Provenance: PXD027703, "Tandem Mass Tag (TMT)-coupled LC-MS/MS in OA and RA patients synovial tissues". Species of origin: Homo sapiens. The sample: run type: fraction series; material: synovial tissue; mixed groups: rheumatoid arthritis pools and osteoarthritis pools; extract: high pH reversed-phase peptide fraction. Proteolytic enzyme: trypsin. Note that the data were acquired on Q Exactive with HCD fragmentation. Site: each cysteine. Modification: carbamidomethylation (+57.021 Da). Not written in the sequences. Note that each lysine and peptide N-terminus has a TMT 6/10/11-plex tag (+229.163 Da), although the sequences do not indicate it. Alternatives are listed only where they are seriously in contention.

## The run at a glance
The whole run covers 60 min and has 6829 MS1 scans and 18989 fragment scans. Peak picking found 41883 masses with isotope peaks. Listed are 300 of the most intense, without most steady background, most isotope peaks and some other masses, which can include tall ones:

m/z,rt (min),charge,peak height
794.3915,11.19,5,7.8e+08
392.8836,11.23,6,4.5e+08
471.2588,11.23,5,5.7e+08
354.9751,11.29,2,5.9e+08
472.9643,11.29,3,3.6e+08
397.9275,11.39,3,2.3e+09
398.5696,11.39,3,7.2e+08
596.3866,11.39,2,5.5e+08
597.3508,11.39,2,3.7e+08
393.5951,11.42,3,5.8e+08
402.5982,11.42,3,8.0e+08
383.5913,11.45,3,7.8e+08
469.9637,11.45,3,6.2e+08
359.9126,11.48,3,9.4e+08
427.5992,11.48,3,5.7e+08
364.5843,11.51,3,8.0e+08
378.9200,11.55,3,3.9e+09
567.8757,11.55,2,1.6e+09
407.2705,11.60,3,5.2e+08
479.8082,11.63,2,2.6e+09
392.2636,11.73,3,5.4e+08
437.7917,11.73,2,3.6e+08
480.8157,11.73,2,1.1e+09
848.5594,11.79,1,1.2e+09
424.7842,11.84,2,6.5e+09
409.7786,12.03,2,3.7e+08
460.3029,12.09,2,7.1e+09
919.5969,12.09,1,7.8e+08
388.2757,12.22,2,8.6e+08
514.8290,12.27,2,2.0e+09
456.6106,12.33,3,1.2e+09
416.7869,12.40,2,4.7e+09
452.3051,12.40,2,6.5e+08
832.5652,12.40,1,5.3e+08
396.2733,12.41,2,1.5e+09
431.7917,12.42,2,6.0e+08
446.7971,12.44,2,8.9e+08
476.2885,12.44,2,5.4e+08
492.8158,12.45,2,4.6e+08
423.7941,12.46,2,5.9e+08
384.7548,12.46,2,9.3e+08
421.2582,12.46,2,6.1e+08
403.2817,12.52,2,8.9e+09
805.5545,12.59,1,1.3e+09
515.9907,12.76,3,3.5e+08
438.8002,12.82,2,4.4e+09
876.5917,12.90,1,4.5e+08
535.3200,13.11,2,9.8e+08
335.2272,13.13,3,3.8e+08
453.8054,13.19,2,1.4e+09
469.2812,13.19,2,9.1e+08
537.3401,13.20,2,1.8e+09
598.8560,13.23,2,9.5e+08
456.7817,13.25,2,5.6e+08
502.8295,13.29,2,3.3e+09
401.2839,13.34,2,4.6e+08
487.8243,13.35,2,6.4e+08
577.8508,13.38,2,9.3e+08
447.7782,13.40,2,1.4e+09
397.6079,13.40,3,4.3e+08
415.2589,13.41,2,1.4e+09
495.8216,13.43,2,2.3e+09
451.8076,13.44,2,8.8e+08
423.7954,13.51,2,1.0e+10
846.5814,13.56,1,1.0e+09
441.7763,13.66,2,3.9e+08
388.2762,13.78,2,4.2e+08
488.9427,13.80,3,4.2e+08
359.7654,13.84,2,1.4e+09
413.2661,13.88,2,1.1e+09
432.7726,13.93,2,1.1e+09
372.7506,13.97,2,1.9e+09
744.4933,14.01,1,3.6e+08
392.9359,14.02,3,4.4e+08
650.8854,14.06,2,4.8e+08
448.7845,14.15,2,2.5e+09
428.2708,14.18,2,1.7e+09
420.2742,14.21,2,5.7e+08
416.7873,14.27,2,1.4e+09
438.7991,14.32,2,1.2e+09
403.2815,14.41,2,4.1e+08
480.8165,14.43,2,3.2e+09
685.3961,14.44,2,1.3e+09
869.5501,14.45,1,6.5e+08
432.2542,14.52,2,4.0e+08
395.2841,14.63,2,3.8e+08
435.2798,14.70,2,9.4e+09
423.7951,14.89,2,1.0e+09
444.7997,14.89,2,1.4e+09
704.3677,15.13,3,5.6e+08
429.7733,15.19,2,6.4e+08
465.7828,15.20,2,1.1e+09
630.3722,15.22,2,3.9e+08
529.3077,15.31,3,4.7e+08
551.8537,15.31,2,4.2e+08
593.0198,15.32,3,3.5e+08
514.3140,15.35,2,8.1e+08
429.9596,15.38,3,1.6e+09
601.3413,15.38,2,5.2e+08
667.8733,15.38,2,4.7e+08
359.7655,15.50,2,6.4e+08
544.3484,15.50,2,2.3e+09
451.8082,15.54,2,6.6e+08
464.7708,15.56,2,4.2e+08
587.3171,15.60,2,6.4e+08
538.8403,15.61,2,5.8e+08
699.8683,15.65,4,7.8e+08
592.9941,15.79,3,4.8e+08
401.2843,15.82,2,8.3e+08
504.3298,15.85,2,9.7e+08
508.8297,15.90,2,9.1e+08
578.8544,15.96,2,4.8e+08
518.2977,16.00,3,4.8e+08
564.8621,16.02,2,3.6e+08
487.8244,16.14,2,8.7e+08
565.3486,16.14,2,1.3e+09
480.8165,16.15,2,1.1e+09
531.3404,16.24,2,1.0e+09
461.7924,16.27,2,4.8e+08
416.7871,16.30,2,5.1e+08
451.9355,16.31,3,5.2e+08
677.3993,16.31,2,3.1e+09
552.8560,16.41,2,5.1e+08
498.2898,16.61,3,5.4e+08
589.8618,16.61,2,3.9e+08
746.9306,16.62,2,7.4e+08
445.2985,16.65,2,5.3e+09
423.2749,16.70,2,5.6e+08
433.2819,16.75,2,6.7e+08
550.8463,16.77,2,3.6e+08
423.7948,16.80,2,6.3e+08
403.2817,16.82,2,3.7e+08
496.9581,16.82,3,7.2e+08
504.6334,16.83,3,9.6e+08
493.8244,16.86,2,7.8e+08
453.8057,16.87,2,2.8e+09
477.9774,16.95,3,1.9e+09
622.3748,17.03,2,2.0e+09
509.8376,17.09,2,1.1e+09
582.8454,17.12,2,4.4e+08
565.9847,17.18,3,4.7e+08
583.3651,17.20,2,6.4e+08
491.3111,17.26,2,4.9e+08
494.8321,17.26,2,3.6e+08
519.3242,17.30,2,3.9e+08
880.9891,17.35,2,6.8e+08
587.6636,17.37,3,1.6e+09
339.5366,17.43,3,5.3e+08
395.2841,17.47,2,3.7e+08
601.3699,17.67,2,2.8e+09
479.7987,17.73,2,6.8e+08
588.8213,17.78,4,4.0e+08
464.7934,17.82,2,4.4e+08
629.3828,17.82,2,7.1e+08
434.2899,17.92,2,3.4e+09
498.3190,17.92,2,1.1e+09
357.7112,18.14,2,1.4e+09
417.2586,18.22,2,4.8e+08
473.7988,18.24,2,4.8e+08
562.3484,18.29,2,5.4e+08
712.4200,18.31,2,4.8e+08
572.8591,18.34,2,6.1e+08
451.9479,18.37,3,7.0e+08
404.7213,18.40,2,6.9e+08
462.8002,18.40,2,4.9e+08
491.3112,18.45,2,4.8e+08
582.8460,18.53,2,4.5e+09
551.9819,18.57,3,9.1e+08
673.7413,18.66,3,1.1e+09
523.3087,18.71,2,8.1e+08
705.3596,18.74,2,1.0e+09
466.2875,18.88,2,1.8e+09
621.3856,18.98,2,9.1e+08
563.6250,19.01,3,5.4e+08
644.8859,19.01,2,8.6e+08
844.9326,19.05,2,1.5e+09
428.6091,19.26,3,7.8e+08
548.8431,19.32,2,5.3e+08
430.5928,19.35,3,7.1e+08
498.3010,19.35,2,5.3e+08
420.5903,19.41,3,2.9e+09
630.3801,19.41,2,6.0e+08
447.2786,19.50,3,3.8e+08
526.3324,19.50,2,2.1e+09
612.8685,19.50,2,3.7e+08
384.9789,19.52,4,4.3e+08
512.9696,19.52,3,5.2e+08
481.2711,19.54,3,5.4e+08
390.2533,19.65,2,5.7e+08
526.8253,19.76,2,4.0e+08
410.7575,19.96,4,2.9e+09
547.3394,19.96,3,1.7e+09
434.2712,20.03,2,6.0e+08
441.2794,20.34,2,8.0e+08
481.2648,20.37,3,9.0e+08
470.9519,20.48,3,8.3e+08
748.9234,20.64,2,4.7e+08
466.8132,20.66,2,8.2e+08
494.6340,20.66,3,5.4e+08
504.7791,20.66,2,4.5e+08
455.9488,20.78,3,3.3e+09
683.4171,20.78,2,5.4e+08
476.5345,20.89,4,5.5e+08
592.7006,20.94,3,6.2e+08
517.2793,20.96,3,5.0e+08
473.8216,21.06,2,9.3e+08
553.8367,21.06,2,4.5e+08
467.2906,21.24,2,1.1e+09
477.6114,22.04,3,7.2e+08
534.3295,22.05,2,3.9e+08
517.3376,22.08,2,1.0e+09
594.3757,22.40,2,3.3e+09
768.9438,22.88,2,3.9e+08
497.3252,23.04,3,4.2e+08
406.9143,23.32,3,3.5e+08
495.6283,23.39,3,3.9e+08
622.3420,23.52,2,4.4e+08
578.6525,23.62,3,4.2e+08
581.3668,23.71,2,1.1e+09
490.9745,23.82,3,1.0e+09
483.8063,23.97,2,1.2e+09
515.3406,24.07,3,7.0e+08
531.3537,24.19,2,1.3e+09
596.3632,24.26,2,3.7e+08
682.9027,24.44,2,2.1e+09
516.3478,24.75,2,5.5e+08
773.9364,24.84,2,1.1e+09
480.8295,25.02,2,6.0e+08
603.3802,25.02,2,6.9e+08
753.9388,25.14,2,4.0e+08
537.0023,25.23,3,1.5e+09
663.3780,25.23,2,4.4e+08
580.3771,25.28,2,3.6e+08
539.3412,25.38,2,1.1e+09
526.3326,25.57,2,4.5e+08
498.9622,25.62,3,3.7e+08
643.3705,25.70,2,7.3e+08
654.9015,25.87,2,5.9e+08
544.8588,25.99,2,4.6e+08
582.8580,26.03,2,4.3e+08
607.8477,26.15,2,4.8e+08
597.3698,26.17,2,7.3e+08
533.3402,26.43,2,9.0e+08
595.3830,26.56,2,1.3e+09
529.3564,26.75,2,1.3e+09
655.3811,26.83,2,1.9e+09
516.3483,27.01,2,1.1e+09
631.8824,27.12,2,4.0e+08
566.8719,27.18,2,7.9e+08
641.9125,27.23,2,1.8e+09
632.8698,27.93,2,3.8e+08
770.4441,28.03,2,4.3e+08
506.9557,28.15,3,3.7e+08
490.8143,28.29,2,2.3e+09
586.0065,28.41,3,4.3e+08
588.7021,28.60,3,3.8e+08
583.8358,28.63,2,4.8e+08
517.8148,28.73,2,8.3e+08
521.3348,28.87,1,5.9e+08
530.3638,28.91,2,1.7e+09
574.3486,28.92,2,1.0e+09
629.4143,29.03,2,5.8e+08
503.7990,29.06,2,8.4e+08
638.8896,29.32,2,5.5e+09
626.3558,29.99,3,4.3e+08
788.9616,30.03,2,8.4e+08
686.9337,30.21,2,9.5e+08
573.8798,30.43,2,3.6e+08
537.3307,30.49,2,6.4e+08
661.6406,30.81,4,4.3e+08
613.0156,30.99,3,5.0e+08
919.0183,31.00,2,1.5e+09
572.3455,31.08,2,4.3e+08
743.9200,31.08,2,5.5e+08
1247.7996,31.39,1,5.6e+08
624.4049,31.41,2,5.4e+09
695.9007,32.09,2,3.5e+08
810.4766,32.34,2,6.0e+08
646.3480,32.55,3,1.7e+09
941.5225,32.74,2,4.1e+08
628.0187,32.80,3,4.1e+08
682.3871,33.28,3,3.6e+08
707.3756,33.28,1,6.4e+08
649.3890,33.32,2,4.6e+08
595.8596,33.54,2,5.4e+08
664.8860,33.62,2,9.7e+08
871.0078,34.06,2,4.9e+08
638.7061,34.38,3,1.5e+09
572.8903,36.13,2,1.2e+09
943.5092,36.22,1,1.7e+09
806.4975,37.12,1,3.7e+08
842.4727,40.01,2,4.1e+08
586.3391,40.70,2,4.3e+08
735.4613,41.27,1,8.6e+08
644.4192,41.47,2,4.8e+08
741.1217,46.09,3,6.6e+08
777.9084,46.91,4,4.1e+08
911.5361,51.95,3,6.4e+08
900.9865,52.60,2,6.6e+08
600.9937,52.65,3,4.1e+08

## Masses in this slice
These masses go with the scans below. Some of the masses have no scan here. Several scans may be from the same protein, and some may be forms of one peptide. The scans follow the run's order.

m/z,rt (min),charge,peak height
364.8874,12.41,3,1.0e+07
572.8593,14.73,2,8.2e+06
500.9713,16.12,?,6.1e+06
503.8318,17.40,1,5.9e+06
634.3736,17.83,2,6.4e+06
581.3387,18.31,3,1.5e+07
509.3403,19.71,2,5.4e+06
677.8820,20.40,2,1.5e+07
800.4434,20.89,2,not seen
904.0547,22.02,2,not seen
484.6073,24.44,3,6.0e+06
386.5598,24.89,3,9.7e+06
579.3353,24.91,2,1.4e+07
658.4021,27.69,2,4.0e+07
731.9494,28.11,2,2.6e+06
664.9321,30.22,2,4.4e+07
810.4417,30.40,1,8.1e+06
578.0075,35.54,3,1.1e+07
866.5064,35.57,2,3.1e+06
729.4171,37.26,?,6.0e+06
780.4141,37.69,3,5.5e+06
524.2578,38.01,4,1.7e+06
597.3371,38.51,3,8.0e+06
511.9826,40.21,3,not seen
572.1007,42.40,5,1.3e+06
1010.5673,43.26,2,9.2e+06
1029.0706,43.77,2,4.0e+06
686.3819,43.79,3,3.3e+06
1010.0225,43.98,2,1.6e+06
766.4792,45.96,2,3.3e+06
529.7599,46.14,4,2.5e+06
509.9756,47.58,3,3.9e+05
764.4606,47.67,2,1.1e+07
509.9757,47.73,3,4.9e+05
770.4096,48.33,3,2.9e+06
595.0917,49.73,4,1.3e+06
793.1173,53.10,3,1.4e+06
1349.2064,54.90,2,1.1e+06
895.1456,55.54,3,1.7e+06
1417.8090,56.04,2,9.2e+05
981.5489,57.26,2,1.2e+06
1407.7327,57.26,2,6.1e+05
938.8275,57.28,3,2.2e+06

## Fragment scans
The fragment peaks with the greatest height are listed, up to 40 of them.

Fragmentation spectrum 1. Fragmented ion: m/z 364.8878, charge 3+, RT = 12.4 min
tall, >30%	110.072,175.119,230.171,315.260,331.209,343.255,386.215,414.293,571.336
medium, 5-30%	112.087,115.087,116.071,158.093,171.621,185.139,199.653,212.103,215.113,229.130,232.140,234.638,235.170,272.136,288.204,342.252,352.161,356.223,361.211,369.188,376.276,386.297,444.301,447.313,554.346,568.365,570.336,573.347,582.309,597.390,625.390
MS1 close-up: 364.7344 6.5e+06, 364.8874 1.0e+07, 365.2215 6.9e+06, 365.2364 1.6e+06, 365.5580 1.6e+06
Annotated peaks:
175.12	y_1 +R
232.14	y_2 +G
331.21	y_3 +V
234.64	y_4^2 +H
582.31	y_6 +GG
343.26	b_1 +L
414.29	b_2 +A
568.37	b_4 +PG
625.39	b_5 +G
158.09	y_1-NH3
215.11	y_2-NH3
315.26	a_1
386.30	a_2
597.39	a_5
212.10	int PGG
110.07	imm(H)
112.09	imm(R-NH3)
230.17	intact tag
Sequence: LAPGGHVGR, probability 99%
Protein: Large ribosomal subunit protein uL4 (RPL4, P36578)

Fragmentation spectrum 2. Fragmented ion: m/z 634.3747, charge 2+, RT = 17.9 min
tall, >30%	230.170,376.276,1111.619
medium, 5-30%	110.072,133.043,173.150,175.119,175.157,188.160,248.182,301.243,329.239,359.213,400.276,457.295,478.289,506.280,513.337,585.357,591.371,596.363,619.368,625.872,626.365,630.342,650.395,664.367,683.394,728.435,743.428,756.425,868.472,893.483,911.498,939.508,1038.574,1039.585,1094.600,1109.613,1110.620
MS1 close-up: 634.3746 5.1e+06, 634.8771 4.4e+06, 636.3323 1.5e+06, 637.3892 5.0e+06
Annotated peaks:
376.28	y_1 +K
596.36	y_3 +GY
683.39	y_4 +S
868.47	y_6 +GQ
939.51	y_7 +A
329.24	b_1 +V
400.28	b_2 +A
457.30	b_3 +G
585.36	b_4 +Q
301.24	a_1
230.17	intact tag
Sequence: VAGQSGYK, probability 99%
Protein: Vitrin (VIT, Q6UXI7)

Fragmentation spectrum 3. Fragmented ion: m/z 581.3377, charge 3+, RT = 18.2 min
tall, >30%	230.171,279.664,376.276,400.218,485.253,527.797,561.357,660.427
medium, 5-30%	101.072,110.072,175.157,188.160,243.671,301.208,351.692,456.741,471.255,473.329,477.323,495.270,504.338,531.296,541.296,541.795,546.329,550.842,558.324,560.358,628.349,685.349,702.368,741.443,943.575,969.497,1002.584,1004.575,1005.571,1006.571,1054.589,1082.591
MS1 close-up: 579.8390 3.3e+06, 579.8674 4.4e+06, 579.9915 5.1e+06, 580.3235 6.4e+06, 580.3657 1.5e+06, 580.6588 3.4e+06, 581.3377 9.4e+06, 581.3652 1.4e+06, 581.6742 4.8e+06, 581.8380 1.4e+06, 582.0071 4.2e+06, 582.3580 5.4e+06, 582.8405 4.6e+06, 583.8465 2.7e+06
Annotated peaks:
376.28	y_1 +K
504.34	y_3 +AG
660.43	y_4 +R
546.33	y_7^2 +QRM(ox)
541.30	b_7^2
101.07	imm(Q)
230.17	intact tag
541.80	b_7^2+i
Sequence: VYASQRM(ox)RAGK selected as M+1, probability 30% / ATAARQRDHEK selected as M+1, probability 5%
More than one sequence is compatible with the scan.
Protein: Large ribosomal subunit protein uL4 (RPL4, P36578), if the peptide is right

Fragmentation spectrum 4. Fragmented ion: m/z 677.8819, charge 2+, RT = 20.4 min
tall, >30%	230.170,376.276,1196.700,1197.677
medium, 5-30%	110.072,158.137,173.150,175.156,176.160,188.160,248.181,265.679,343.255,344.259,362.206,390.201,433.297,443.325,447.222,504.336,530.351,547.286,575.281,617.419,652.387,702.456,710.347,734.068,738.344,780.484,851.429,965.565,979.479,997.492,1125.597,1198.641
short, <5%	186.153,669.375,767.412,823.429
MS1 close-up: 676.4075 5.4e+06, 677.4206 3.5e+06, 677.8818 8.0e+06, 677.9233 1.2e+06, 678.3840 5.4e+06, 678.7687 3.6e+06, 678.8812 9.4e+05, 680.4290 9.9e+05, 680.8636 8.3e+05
Annotated peaks:
376.28	y_1 +K
504.34	y_2 +Q
617.42	y_3 +I
780.48	y_4 +Y
965.57	y_6 +GQ
390.20	b_1 +C
447.22	b_2 +G
575.28	b_3 +Q
738.34	b_4 +Y
851.43	b_5 +I
979.48	b_6 +Q
362.21	a_1
547.29	a_3
710.35	a_4
823.43	a_5
669.38	p-NH3^2
230.17	intact tag
Sequence: CGQYIQK, probability 99%
Protein: Myoferlin (MYOF, Q9NZM1)

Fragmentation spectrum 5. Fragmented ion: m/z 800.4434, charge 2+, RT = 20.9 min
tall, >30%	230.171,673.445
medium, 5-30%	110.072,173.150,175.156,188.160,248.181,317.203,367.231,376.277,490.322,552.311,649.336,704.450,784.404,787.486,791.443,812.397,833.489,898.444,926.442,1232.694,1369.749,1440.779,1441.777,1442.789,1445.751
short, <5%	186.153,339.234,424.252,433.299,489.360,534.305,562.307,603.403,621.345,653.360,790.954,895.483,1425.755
Annotated peaks: -
Sequence: not identified

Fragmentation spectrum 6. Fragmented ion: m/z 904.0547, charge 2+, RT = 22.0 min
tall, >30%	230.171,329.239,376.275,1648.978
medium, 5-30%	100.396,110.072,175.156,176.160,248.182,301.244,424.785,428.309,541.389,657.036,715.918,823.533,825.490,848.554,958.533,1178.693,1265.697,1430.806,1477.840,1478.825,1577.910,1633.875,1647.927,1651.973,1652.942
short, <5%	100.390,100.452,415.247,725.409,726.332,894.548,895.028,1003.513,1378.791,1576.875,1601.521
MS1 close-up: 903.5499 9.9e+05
Annotated peaks:
376.28	y_1 +K
848.55	y_3 +KD
1178.69	y_6 +SQD
1265.70	y_7 +S
1378.79	y_8 +L
1477.84	y_9 +V
329.24	b_1 +V
428.31	b_2 +V
541.39	b_3 +L
958.53	b_7
1430.81	b_9 +KD
715.92	b_9^2
825.49	b_6-H2O
301.24	a_1
894.55	p-H2O^2
895.03	p-NH3^2
230.17	intact tag
Sequence: VVLSSQDKDK selected as M+1, probability 99%
Protein: BOS complex subunit NOMO1 (NOMO1, Q15155) (or a close relative)

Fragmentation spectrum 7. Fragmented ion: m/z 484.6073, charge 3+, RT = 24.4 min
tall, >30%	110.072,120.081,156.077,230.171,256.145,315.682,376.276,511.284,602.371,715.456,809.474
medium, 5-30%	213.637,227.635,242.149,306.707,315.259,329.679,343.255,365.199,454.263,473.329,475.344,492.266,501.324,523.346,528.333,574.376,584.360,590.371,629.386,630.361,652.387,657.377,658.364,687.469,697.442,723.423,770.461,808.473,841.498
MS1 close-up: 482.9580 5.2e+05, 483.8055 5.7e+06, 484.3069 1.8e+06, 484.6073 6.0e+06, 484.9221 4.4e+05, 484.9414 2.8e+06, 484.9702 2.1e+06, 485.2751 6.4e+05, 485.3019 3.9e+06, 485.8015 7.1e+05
Annotated peaks:
376.28	y_1 +K
523.35	y_2 +F
652.39	y_3 +E
723.42	y_4 +A
454.26	b_2 +SH
227.64	b_2^2
511.28	b_3 +G
256.15	b_3^2
329.68	b_4^2 +F
365.20	b_5^2 +A
110.07	imm(H)
120.08	imm(F)
230.17	intact tag
Sequence: SHGFAAEFK, probability 99%
Protein: Double-stranded RNA-specific adenosine deaminase (ADAR, P55265)

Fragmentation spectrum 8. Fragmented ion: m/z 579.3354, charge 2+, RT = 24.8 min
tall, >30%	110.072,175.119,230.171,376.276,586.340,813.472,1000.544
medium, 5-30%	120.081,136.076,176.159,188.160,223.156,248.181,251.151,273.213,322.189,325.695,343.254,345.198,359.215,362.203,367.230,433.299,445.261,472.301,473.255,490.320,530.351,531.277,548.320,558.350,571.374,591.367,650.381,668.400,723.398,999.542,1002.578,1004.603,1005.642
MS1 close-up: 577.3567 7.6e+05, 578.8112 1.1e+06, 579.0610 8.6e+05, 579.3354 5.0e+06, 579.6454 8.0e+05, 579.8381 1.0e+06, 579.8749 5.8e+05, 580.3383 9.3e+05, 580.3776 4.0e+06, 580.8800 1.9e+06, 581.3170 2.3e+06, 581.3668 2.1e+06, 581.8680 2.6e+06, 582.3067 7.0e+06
Annotated peaks:
175.12	y_1 +R
322.19	y_2 +F
813.47	y_7
345.20	b_1 +N(deam)
473.26	b_3 +GA
586.34	b_4 +I
723.40	b_5 +H
362.20	b_5^2
445.26	a_3
223.16	int IH-CO
251.15	int IH
110.07	imm(H)
120.08	imm(F)
230.17	intact tag
Sequence: N(deam)GAIHIFR, probability 99%
Protein: Periostin (POSTN, Q15063)

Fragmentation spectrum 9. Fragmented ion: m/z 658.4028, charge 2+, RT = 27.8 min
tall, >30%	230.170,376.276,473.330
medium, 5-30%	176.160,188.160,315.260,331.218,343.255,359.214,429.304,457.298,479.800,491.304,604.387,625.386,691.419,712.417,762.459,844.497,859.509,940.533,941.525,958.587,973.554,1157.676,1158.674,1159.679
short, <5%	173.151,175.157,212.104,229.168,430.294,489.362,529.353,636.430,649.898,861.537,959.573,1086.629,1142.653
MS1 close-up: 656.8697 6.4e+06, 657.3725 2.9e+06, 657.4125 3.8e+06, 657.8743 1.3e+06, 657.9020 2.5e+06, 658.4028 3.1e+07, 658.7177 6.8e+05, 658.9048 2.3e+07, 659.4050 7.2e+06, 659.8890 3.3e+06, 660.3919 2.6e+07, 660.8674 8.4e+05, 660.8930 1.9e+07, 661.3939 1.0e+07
Annotated peaks:
376.28	y_1 +K
491.30	y_2 +D
604.39	y_3 +L
691.42	y_4 +S
762.46	y_5 +A
859.51	y_6 +P
973.55	y_7 +N
343.26	b_1 +I
457.30	b_2 +N
625.39	b_4 +PA
712.42	b_5 +S
940.53	b_7 +LD
315.26	a_1
429.30	a_2
212.10	int NP
230.17	intact tag
Sequence: INPASLDK, probability 99%
Protein: Scavenger receptor cysteine-rich type 1 protein M130 (CD163, Q86VB7)

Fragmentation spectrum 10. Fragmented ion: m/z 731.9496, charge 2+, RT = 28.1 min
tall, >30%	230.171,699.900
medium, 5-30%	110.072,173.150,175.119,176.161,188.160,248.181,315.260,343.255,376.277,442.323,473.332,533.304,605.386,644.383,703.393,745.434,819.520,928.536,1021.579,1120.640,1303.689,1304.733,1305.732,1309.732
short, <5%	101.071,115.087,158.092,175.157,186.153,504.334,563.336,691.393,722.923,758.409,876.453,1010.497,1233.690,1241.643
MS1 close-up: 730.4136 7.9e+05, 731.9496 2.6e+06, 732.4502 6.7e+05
Annotated peaks:
376.28	y_1 +K
504.33	y_2 +Q
605.39	y_3 +T
819.52	y_5 +TI
1021.58	y_7 +SD
1120.64	y_8 +V
343.26	b_1 +L
442.32	b_2 +V
644.38	b_4 +SD
745.43	b_5 +T
315.26	a_1
101.07	imm(Q)
230.17	intact tag
Sequence: LVSDTITQK, probability 99%
Protein: Dystonin (DST, Q03001)

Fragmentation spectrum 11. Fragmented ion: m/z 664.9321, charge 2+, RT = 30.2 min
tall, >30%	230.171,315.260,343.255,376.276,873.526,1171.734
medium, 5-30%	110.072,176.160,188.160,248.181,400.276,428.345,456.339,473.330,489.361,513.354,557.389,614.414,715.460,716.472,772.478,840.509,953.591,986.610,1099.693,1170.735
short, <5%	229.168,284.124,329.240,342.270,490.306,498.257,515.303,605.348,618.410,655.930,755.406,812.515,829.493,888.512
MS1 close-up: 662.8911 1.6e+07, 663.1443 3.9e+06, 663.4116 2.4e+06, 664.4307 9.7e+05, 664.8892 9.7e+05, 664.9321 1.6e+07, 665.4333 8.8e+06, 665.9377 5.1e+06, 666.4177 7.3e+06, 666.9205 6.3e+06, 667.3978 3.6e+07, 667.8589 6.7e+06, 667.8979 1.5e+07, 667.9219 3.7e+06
Annotated peaks:
376.28	y_1 +K
489.36	y_2 +I
715.46	y_4 +PE
772.48	y_5 +G
873.53	y_6 +T
986.61	y_7 +I
343.26	b_1 +I
456.34	b_2 +I
557.39	b_3 +T
614.41	b_4 +G
840.51	b_6 +PE
953.59	b_7 +I
315.26	a_1
428.35	a_2
812.52	a_6
655.93	p-H2O^2
284.12	int GPE
230.17	intact tag
Sequence: IITGPEIK, probability 99%
Protein: Periostin (POSTN, Q15063)

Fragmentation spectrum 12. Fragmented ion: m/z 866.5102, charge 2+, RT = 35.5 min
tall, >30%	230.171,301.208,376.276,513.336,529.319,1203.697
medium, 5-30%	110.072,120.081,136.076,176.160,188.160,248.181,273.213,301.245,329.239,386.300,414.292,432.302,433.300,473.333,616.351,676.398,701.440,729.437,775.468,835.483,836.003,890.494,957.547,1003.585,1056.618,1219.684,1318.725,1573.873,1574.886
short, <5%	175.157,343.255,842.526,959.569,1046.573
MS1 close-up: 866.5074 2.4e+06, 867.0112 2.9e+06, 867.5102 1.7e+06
Annotated peaks:
376.28	y_1 +K
513.34	y_2 +H
676.40	y_3 +Y
775.47	y_4 +V
890.49	y_5 +D
1003.59	y_6 +I
1203.70	y_8 +SI
1318.73	y_9 +N(deam)
301.21	b_1 +A
414.29	b_2 +L
529.32	b_3 +N(deam)
616.35	b_4 +S
729.44	b_5 +I
842.53	b_6 +I
957.55	b_7 +D
1056.62	b_8 +V
1219.68	b_9 +Y
273.21	a_1
386.30	a_2
701.44	a_5
110.07	imm(H)
136.08	imm(Y)
230.17	intact tag
Sequence: ALN(deam)SIIDVYHK, probability 99%
Protein: Protein S100-A8 (S100A8, P05109)

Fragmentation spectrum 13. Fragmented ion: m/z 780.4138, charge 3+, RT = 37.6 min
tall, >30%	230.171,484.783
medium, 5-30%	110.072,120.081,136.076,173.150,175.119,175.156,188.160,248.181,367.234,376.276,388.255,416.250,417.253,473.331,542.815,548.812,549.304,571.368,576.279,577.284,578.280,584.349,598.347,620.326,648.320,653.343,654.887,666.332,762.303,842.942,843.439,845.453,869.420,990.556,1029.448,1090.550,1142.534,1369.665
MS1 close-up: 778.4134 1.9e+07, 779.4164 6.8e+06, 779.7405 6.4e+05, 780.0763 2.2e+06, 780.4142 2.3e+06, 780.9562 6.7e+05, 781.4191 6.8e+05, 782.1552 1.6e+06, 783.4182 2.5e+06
Annotated peaks:
175.12	y_1 +R
653.34	y_5
869.42	y_7 +SE
1029.45	y_8 +C
1142.53	y_9 +I
1369.67	y_12 +AGV
367.23	b_1 +H
484.78	b_4^2 +KED
548.81	b_6^2 +AG
598.35	b_7^2 +V
654.89	b_8^2 +I
842.94	b_11^2 +CSE
110.07	imm(H)
120.08	imm(F)
230.17	intact tag
843.44	b_11^2+i
Sequence: HKEDAGVICSEFMSLR selected as M+2, probability 99%
Protein: Scavenger receptor cysteine-rich type 1 protein M130 (CD163, Q86VB7)

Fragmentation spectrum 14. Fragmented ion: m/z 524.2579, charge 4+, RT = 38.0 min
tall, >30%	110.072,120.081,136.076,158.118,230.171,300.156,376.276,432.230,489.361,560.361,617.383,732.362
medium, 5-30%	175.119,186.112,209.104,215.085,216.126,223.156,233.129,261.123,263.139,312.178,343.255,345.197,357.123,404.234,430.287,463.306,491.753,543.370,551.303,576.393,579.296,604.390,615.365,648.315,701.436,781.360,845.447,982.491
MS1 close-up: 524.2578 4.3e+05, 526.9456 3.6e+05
Annotated peaks:
175.12	y_1 +R
312.18	y_2 +H
732.36	y_5 +CFL
845.45	y_6 +I
491.75	y_7^2 +H
345.20	b_1 +D
432.23	b_2 +S
579.30	b_3 +F
781.36	b_5 +SD
648.32	b_4-H2O
404.23	a_2
551.30	a_3
209.10	int AH
233.13	int PY-CO
261.12	int PY
110.07	imm(H)
120.08	imm(F)
136.08	imm(Y)
230.17	intact tag
Sequence: DSFSDPYAHICFLHR, probability 99%
Protein: Myoferlin (MYOF, Q9NZM1)

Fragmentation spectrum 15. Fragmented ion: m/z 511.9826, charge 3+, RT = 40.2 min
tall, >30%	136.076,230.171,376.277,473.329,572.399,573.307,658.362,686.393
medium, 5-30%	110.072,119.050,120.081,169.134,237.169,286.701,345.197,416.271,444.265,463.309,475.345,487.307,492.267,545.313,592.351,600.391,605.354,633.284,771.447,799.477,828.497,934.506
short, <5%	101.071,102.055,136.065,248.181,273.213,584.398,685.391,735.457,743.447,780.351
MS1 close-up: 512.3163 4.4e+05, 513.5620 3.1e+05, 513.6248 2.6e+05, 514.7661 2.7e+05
Annotated peaks:
376.28	y_1 +K
475.35	y_2 +V
572.40	y_3 +P
286.70	y_3^2
735.46	y_4 +Y
345.20	b_1 +D
444.27	b_2 +V
573.31	b_3 +E
686.39	b_4 +L
799.48	b_5 +L
416.27	a_2
545.31	a_3
102.06	imm(E)
136.08	imm(Y)
230.17	intact tag
Sequence: DVELLYPVK, probability 99%
Protein: Epoxide hydrolase 1 (EPHX1, P07099)

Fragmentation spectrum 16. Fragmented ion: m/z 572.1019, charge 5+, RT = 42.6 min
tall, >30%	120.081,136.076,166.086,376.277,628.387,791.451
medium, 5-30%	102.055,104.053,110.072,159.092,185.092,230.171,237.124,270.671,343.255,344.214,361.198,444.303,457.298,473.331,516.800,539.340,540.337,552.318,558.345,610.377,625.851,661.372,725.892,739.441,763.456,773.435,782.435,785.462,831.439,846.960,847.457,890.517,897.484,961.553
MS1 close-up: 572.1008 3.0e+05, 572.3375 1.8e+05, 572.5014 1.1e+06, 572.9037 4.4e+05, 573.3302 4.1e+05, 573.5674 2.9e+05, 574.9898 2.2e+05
Annotated peaks:
376.28	y_1 +K
516.80	y_6^2
552.32	y_7^2 +A
625.85	y_8^2 +F
661.37	y_9^2 +A
725.89	y_10^2 +E
782.44	y_11^2 +L
846.96	y_12^2 +E
897.48	y_13^2 +T
344.21	b_1 +N
457.30	b_2 +L
558.35	b_3 +T
831.44	b_6 +ASD
773.44	y_11-H2O^2
540.34	b_3-H2O
102.06	imm(E)
104.05	imm(M)
110.07	imm(H)
120.08	imm(F)
230.17	intact tag
847.46	y_12^2+i
Sequence: NLTASDMTTELEAFAHRPEHK, probability 99%
Protein: Caspase-1 (CASP1, P29466)

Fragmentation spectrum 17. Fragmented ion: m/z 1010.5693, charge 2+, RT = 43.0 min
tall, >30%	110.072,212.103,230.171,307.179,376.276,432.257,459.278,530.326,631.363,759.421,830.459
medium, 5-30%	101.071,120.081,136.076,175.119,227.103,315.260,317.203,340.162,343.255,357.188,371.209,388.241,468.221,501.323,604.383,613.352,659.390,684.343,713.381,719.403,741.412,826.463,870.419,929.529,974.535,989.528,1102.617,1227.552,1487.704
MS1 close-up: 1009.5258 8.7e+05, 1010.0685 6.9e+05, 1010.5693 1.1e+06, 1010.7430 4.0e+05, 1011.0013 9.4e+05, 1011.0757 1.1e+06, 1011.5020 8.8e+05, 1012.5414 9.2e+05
Annotated peaks:
376.28	y_1 +K
343.26	b_1 +L
501.32	b_3 +AS
719.40	b_5 +MS
929.53	b_7 +PI
315.26	a_1
230.17	intact tag
Sequence: LASMSPIGTDLETVK, probability 90%
Protein: Dystonin (DST, Q03001)

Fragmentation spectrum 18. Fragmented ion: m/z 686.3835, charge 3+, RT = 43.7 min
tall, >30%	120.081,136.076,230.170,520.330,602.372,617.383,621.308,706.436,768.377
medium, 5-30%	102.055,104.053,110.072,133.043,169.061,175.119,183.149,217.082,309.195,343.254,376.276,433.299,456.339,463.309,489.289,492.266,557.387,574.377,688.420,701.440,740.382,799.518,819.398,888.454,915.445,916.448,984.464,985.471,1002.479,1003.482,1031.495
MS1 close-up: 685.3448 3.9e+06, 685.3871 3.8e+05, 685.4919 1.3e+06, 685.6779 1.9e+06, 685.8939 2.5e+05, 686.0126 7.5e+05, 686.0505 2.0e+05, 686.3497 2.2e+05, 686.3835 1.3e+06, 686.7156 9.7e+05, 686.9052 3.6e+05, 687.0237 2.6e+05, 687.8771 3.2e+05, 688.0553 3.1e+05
Annotated peaks:
175.12	y_1 +R
1031.50	y_9
343.25	b_1 +L
456.34	b_2 +I
557.39	b_3 +T
799.52	b_5 +IE
102.06	imm(E)
133.04	imm(C(cam))
230.17	intact tag
Sequence: LITIEINPDCAAITQR, probability 90%
Protein: Catechol O-methyltransferase (COMT, P21964)

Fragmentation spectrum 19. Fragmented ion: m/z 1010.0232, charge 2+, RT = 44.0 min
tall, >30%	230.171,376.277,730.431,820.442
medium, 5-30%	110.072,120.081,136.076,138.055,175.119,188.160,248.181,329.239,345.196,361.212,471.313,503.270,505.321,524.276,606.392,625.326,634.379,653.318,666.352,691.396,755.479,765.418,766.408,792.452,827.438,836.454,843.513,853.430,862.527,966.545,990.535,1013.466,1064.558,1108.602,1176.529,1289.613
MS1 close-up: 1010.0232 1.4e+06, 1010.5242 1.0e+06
Annotated peaks:
376.28	y_1 +K
505.32	y_2 +E
730.43	y_4 +PQ
843.51	y_5 +L
361.21	b_1 +M
524.28	b_2 +Y
653.32	b_3 +E
766.41	b_4 +L
853.43	b_5 +S
1013.47	b_6 +C
1176.53	b_7 +Y
1289.61	b_8 +L
625.33	a_3
136.08	imm(Y)
230.17	intact tag
Sequence: MYELSCYLPQEK, probability 99%
Protein: Myoferlin (MYOF, Q9NZM1)

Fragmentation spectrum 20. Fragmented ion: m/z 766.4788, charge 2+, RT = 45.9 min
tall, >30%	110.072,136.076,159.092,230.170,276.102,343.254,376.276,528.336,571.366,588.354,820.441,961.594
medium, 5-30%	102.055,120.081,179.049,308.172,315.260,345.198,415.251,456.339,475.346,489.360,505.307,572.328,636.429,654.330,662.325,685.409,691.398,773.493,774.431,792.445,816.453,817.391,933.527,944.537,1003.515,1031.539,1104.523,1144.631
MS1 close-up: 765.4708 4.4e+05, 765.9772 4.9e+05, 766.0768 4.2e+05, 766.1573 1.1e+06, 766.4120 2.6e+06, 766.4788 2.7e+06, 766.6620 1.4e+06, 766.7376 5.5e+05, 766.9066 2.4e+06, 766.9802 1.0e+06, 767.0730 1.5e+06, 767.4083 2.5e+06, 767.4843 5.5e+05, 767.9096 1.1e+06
Annotated peaks:
376.28	y_1 +K
475.35	y_2 +V
961.59	y_6
343.25	b_1 +I
456.34	b_2 +I
571.37	b_3 +D
944.54	b_6 +PEF
315.26	a_1
102.06	imm(E)
120.08	imm(F)
230.17	intact tag
Sequence: IIDPEFIVK, probability 99%
Protein: Vitrin (VIT, Q6UXI7)
Probable second peptide in the scan: QGLYELSASNFELHVAQGDHFIK (4+, m/z 766.16): b_2 415.25, y_2 489.36, b_3 528.34, y_3 636.43, b_4 691.40, y_4 773.49, b_5 820.44, b_6 933.53, y_8 1144.63

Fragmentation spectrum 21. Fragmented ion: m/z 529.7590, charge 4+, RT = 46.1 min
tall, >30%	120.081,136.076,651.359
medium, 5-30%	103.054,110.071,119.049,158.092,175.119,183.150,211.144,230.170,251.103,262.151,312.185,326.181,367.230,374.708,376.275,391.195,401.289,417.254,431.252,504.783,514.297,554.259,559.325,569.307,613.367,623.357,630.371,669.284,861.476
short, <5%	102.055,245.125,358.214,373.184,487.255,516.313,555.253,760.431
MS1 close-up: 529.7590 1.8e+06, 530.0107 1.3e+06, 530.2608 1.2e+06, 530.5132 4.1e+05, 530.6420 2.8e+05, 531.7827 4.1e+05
Annotated peaks:
175.12	y_1 +R
262.15	y_2 +S
391.20	y_3 +E
554.26	y_4 +Y
669.28	y_5 +D
367.23	b_1 +H
514.30	b_2 +F
651.36	b_3 +H
326.18	b_3^2
374.71	b_4^2 +P
431.25	b_5^2 +L
504.78	b_6^2 +F
569.31	b_7^2 +E
158.09	y_1-NH3
245.13	y_2-NH3
373.18	y_3-H2O
623.36	a_3
183.15	int PL-CO
211.14	int PL
358.21	int PLF
487.26	int PLFE
102.06	imm(E)
110.07	imm(H)
120.08	imm(F)
136.08	imm(Y)
230.17	intact tag
Sequence: HFHPLFEYFDYESR, probability 99%
Protein: Vacuolar protein sorting-associated protein 35 (VPS35, Q96QK1)
Probable second peptide in the scan: ELSAVTFPDIIR (3+, m/z 530.64): y_3 401.29, y_4 516.31, b_3 559.33, y_5 613.37, b_4 630.37, y_6 760.43

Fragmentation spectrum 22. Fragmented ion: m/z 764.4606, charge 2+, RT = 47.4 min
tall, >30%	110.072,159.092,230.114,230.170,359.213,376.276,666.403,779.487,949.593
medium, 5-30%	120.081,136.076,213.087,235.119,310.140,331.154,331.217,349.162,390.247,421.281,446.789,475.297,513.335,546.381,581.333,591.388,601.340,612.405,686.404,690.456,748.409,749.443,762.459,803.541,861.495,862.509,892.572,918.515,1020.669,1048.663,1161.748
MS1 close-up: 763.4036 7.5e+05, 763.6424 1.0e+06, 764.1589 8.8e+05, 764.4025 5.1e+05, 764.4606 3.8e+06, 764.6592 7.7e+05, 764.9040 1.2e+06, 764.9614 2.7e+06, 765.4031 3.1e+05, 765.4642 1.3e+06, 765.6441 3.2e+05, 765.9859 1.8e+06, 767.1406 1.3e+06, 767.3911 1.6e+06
Annotated peaks:
230.11	y_2 +PN
862.51	y_8
359.21	b_1 +E
666.40	b_4 +PPL
779.49	b_5 +L
892.57	b_6 +L
949.59	b_7 +G
1048.66	b_8 +V
1161.75	b_9 +L
213.09	y_2-NH3
349.16	y_3-H2O
331.22	a_1
1020.67	a_8
235.12	int HP
421.28	int PPLL
591.39	int PPLLLG
110.07	imm(H)
230.17	intact tag
Sequence: EPPLLLGVLHPN, probability 99%
Protein: Adipocyte plasma membrane-associated protein (APMAP, Q9HDC9)

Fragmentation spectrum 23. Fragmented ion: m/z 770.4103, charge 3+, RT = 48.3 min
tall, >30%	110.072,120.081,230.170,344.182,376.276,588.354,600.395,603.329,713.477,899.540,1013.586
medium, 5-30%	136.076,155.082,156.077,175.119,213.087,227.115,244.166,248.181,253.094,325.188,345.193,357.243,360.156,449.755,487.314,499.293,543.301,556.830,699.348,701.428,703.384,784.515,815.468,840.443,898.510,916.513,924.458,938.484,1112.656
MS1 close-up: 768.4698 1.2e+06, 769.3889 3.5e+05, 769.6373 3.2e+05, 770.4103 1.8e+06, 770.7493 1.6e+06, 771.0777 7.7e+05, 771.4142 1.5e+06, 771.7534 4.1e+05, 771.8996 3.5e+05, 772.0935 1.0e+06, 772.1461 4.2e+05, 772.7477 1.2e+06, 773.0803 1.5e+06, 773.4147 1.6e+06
Annotated peaks:
156.08	y_1 +H
227.12	y_2 +A
699.35	y_6
924.46	y_9 +PGA
487.31	b_3 +GTV
600.40	b_4 +L
713.48	b_5 +L
784.52	b_6 +A
899.54	b_7 +D
1013.59	b_8 +N
1112.66	b_9 +V
155.08	int PG
213.09	int PD
360.16	int PDF
110.07	imm(H)
120.08	imm(F)
230.17	intact tag
Sequence: GTVLLADNVICPGAPDFLAH, probability 99%
Protein: Catechol O-methyltransferase (COMT, P21964)

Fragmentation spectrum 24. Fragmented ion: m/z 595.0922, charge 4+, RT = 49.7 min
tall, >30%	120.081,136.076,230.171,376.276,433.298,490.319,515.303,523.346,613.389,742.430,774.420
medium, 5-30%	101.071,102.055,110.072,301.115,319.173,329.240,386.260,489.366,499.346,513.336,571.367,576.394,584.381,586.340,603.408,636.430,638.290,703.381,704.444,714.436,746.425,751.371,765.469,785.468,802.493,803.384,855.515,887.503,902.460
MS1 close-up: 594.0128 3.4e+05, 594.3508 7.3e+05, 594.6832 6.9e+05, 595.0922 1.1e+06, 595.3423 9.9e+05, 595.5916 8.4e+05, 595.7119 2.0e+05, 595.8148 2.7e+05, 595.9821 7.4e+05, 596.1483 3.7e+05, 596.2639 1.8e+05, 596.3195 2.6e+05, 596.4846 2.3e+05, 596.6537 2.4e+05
Annotated peaks:
376.28	y_1 +K
433.30	y_2 +G
490.32	y_3 +G
603.41	y_4 +I
329.24	b_1 +V
386.26	b_2 +G
499.35	b_3 +L
613.39	b_4 +N
742.43	b_5 +E
855.52	b_6 +L
714.44	a_5
301.12	int N(deam)GQ
101.07	imm(Q)
102.06	imm(E)
136.08	imm(Y)
230.17	intact tag
Sequence: VGLNELYN(deam)GQILETIGGK, probability 80%
Protein: Periostin (POSTN, Q15063), if the peptide is right

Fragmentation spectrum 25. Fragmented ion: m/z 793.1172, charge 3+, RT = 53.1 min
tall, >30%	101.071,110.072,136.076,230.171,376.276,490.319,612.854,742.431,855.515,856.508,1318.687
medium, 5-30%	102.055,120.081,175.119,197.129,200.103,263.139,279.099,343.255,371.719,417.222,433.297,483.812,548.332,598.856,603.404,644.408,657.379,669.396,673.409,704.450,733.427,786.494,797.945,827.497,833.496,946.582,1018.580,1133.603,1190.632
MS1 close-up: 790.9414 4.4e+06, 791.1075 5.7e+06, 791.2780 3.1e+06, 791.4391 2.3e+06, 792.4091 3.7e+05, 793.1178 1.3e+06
Annotated peaks:
376.28	y_1 +K
433.30	y_2 +G
490.32	y_3 +G
603.40	y_4 +I
704.45	y_5 +T
833.50	y_6 +E
946.58	y_7 +L
742.43	b_5
855.52	b_6 +L
1018.58	b_7 +Y
1133.60	b_8 +N(deam)
1190.63	b_9 +G
1318.69	b_10 +Q
279.10	int YN(deam)
101.07	imm(Q)
102.06	imm(E)
136.08	imm(Y)
230.17	intact tag
Sequence: VGLNELYN(deam)GQILETIGGK, probability 99%
Protein: Periostin (POSTN, Q15063)

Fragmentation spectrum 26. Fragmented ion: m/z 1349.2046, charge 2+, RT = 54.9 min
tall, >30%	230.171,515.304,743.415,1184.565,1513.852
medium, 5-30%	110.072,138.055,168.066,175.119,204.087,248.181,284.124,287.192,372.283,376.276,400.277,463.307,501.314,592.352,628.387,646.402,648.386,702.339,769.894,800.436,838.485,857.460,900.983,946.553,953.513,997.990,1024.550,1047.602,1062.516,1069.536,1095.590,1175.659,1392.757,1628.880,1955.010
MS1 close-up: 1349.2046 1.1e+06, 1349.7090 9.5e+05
Annotated peaks:
175.12	y_1 +R
501.31	y_5
648.39	y_6 +F
946.55	y_9 +GQL
1047.60	y_10 +T
1175.66	y_11 +Q
1513.85	y_14 +PLQ
1628.88	y_15 +D
1955.01	y_19
287.19	b_1 +G
400.28	b_2 +L
515.30	b_3 +D
628.39	b_4 +L
743.42	b_5 +N(deam)
800.44	b_6 +G
857.46	b_7 +G
1069.54	b_9 +PD
1184.57	b_10 +D
372.28	a_2
230.17	intact tag
Sequence: GLDLN(deam)GGPDDPLQQTGQLFGGLVR, probability 99%
Protein: Band 3 anion transport protein (SLC4A1, P02730)

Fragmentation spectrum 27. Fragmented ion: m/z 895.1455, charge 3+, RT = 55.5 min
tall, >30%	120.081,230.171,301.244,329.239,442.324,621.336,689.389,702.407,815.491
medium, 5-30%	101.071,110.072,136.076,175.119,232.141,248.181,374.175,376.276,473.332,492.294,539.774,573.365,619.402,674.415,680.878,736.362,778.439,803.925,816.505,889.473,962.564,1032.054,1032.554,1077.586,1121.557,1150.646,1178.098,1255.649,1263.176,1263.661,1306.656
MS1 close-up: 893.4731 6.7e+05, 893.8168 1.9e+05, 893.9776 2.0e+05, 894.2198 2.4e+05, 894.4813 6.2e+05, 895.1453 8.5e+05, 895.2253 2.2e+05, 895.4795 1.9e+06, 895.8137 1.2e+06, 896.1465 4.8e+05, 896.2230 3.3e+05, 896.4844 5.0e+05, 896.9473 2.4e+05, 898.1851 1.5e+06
Annotated peaks:
175.12	y_1 +R
232.14	y_2 +G
492.29	y_4 +FL
621.34	y_5 +E
736.36	y_6 +D
1150.65	y_8 +GK
689.39	y_10^2 +QV
803.93	y_12^2 +ND
1121.56	y_17^2
1178.10	y_18^2 +I
329.24	b_1 +V
442.32	b_2 +I
573.37	b_3 +M
702.41	b_4 +E
815.49	b_5 +L
962.56	b_6 +F
1077.59	b_7 +D
1306.66	b_9 +ND
1032.05	b_14^2
680.88	y_10-NH3^2
301.24	a_1
674.42	a_4
889.47	p-NH3^3
374.18	int IME
101.07	imm(Q)
120.08	imm(F)
230.17	intact tag
1032.55	b_14^2+i
Sequence: VIMELFDNDQVGKDEFLGR, probability 99%
Protein: Myoferlin (MYOF, Q9NZM1)

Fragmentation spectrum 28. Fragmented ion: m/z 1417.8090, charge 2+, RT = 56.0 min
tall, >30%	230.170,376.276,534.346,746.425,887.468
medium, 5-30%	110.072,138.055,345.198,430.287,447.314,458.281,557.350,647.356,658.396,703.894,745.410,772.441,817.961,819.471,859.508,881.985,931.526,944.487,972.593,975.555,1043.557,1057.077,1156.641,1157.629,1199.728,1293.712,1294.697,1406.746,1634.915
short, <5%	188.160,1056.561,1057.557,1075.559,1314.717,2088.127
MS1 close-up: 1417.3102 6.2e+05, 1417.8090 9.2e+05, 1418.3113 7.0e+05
Annotated peaks:
376.28	y_1 +K
447.31	y_2 +A
534.35	y_3 +S
746.43	y_5 +PD
859.51	y_6 +I
972.59	y_7 +L
1199.73	y_9 +QV
345.20	b_1 +D
458.28	b_2 +I
557.35	b_3 +V
658.40	b_4 +T
772.44	b_5 +N
887.47	b_6 +N(deam)
944.49	b_7 +G
1043.56	b_8 +V
1156.64	b_9 +I
1293.71	b_10 +H
703.89	b_11^2 +L
817.96	b_13^2 +ID
881.99	b_14^2 +Q
931.53	b_15^2 +V
430.29	a_2
110.07	imm(H)
230.17	intact tag
Sequence: DIVTNN(deam)GVIHLIDQVLIPDSAK selected as M+1, probability 90%
Protein: Periostin (POSTN, Q15063)

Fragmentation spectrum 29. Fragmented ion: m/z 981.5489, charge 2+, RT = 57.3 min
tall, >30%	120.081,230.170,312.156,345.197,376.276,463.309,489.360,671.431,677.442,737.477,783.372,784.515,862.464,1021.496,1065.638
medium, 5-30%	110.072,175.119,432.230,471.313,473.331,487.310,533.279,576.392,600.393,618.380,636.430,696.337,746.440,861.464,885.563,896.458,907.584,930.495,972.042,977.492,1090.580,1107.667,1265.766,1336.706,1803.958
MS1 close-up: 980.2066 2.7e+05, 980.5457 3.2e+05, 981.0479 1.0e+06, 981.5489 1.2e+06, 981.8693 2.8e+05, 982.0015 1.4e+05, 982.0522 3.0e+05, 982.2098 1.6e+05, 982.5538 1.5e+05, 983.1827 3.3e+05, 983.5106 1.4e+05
Annotated peaks: -
Sequence: unknown

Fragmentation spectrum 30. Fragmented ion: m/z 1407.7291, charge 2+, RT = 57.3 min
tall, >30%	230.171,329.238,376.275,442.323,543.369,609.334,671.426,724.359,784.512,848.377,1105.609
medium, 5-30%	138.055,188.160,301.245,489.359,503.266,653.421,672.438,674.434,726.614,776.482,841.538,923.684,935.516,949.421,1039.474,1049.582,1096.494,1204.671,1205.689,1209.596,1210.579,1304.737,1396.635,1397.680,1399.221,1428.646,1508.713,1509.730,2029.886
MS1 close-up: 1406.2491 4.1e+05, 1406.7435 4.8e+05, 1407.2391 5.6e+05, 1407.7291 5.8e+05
Annotated peaks:
609.33	y_5
724.36	y_6 +D
1039.47	y_9 +AED
1428.65	y_12 +FIE
329.24	b_1 +V
442.32	b_2 +L
543.37	b_3 +T
671.43	b_4 +Q
784.51	b_5 +I
841.54	b_6 +G
653.42	b_4-H2O
301.25	a_1
230.17	intact tag
Sequence: VLTQIGTSIQDFIEAEDDLSSFR selected as M+1, probability 90%
Protein: Periostin (POSTN, Q15063)

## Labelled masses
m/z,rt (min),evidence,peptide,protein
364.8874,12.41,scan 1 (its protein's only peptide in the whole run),LAPGGHVGR,RPL4 (rests on one peptide)
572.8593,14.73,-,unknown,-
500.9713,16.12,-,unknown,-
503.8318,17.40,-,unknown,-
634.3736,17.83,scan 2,VAGQSGYK,VIT
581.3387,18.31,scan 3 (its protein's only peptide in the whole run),VYASQRM(ox)RAGK selected as M+1 (only a guess),"RPL4, if the peptide is right (rests on one peptide)"
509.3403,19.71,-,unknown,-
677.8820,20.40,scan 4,CGQYIQK,MYOF
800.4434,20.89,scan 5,unknown,-
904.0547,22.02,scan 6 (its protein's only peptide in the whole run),VVLSSQDKDK selected as M+1,NOMO1 (or a close relative) (rests on one peptide)
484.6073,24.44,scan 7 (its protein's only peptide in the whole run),SHGFAAEFK,ADAR (rests on one peptide)
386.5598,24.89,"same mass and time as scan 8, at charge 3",N(deam)GAIHIFR,POSTN
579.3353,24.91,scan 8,N(deam)GAIHIFR,POSTN
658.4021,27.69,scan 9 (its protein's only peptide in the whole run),INPASLDK,CD163 (rests on one peptide)
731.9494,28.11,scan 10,LVSDTITQK,DST
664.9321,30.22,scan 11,IITGPEIK,POSTN
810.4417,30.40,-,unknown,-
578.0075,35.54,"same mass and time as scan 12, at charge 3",ALN(deam)SIIDVYHK,S100A8
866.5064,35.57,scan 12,ALN(deam)SIIDVYHK,S100A8
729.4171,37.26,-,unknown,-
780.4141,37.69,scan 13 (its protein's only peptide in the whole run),HKEDAGVICSEFMSLR selected as M+2,CD163 (rests on one peptide)
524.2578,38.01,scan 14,DSFSDPYAHICFLHR,MYOF
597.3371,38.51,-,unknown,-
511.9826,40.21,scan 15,DVELLYPVK,EPHX1
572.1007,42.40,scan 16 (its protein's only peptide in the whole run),NLTASDMTTELEAFAHRPEHK,CASP1 (rests on one peptide)
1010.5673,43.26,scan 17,LASMSPIGTDLETVK,DST
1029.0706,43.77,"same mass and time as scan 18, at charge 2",LITIEINPDCAAITQR,COMT
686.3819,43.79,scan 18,LITIEINPDCAAITQR,COMT
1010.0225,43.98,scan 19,MYELSCYLPQEK,MYOF
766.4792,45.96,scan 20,IIDPEFIVK,VIT
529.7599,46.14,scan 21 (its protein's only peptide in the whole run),HFHPLFEYFDYESR,VPS35 (rests on one peptide)
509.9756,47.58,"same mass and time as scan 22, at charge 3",EPPLLLGVLHPN,APMAP
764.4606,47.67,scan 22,EPPLLLGVLHPN,APMAP
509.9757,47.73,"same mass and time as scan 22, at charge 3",EPPLLLGVLHPN,APMAP
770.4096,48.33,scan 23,GTVLLADNVICPGAPDFLAH,COMT
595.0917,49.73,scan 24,VGLNELYN(deam)GQILETIGGK (uncertain),"POSTN, if the peptide is right"
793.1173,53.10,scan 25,VGLNELYN(deam)GQILETIGGK,POSTN
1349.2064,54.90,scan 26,GLDLN(deam)GGPDDPLQQTGQLFGGLVR,SLC4A1
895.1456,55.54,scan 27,VIMELFDNDQVGKDEFLGR,MYOF
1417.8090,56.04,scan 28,DIVTNN(deam)GVIHLIDQVLIPDSAK selected as M+1,POSTN
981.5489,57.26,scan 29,unknown,-
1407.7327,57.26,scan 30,VLTQIGTSIQDFIEAEDDLSSFR selected as M+1,POSTN
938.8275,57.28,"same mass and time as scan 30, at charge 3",VLTQIGTSIQDFIEAEDDLSSFR selected as M+1,POSTN

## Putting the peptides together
- Scans 2 and 20: 2 peptides of Vitrin (VIT, Q6UXI7). These scans cover residues 53-61 and 107-114 of its 678 residues.
- Scans 4, 14, 19 and 27: 4 peptides of Myoferlin (MYOF, Q9NZM1). These scans cover residues 1157-1171, 1211-1229, 1467-1473 and 1605-1616 of its 2061 residues.
- Scans 8, 11, 25, 28 and 30: 5 peptides of Periostin (POSTN, Q15063). These scans cover residues 229-251, 350-371, 438-455, 482-489 and 754-761 of its 836 residues. Scan 24 may belong here too.
- Scans 9 and 13: 2 peptides of Scavenger receptor cysteine-rich type 1 protein M130 (CD163, Q86VB7). These scans cover residues 810-825 and 875-882 of its 1156 residues.
- Scans 10 and 17: 2 peptides of Dystonin (DST, Q03001). These scans cover residues 5811-5819 and 6290-6304 of its 7570 residues.
- Scans 18 and 23: 2 peptides of Catechol O-methyltransferase (COMT, P21964). These scans cover residues 136-151 and 213-232 of its 271 residues.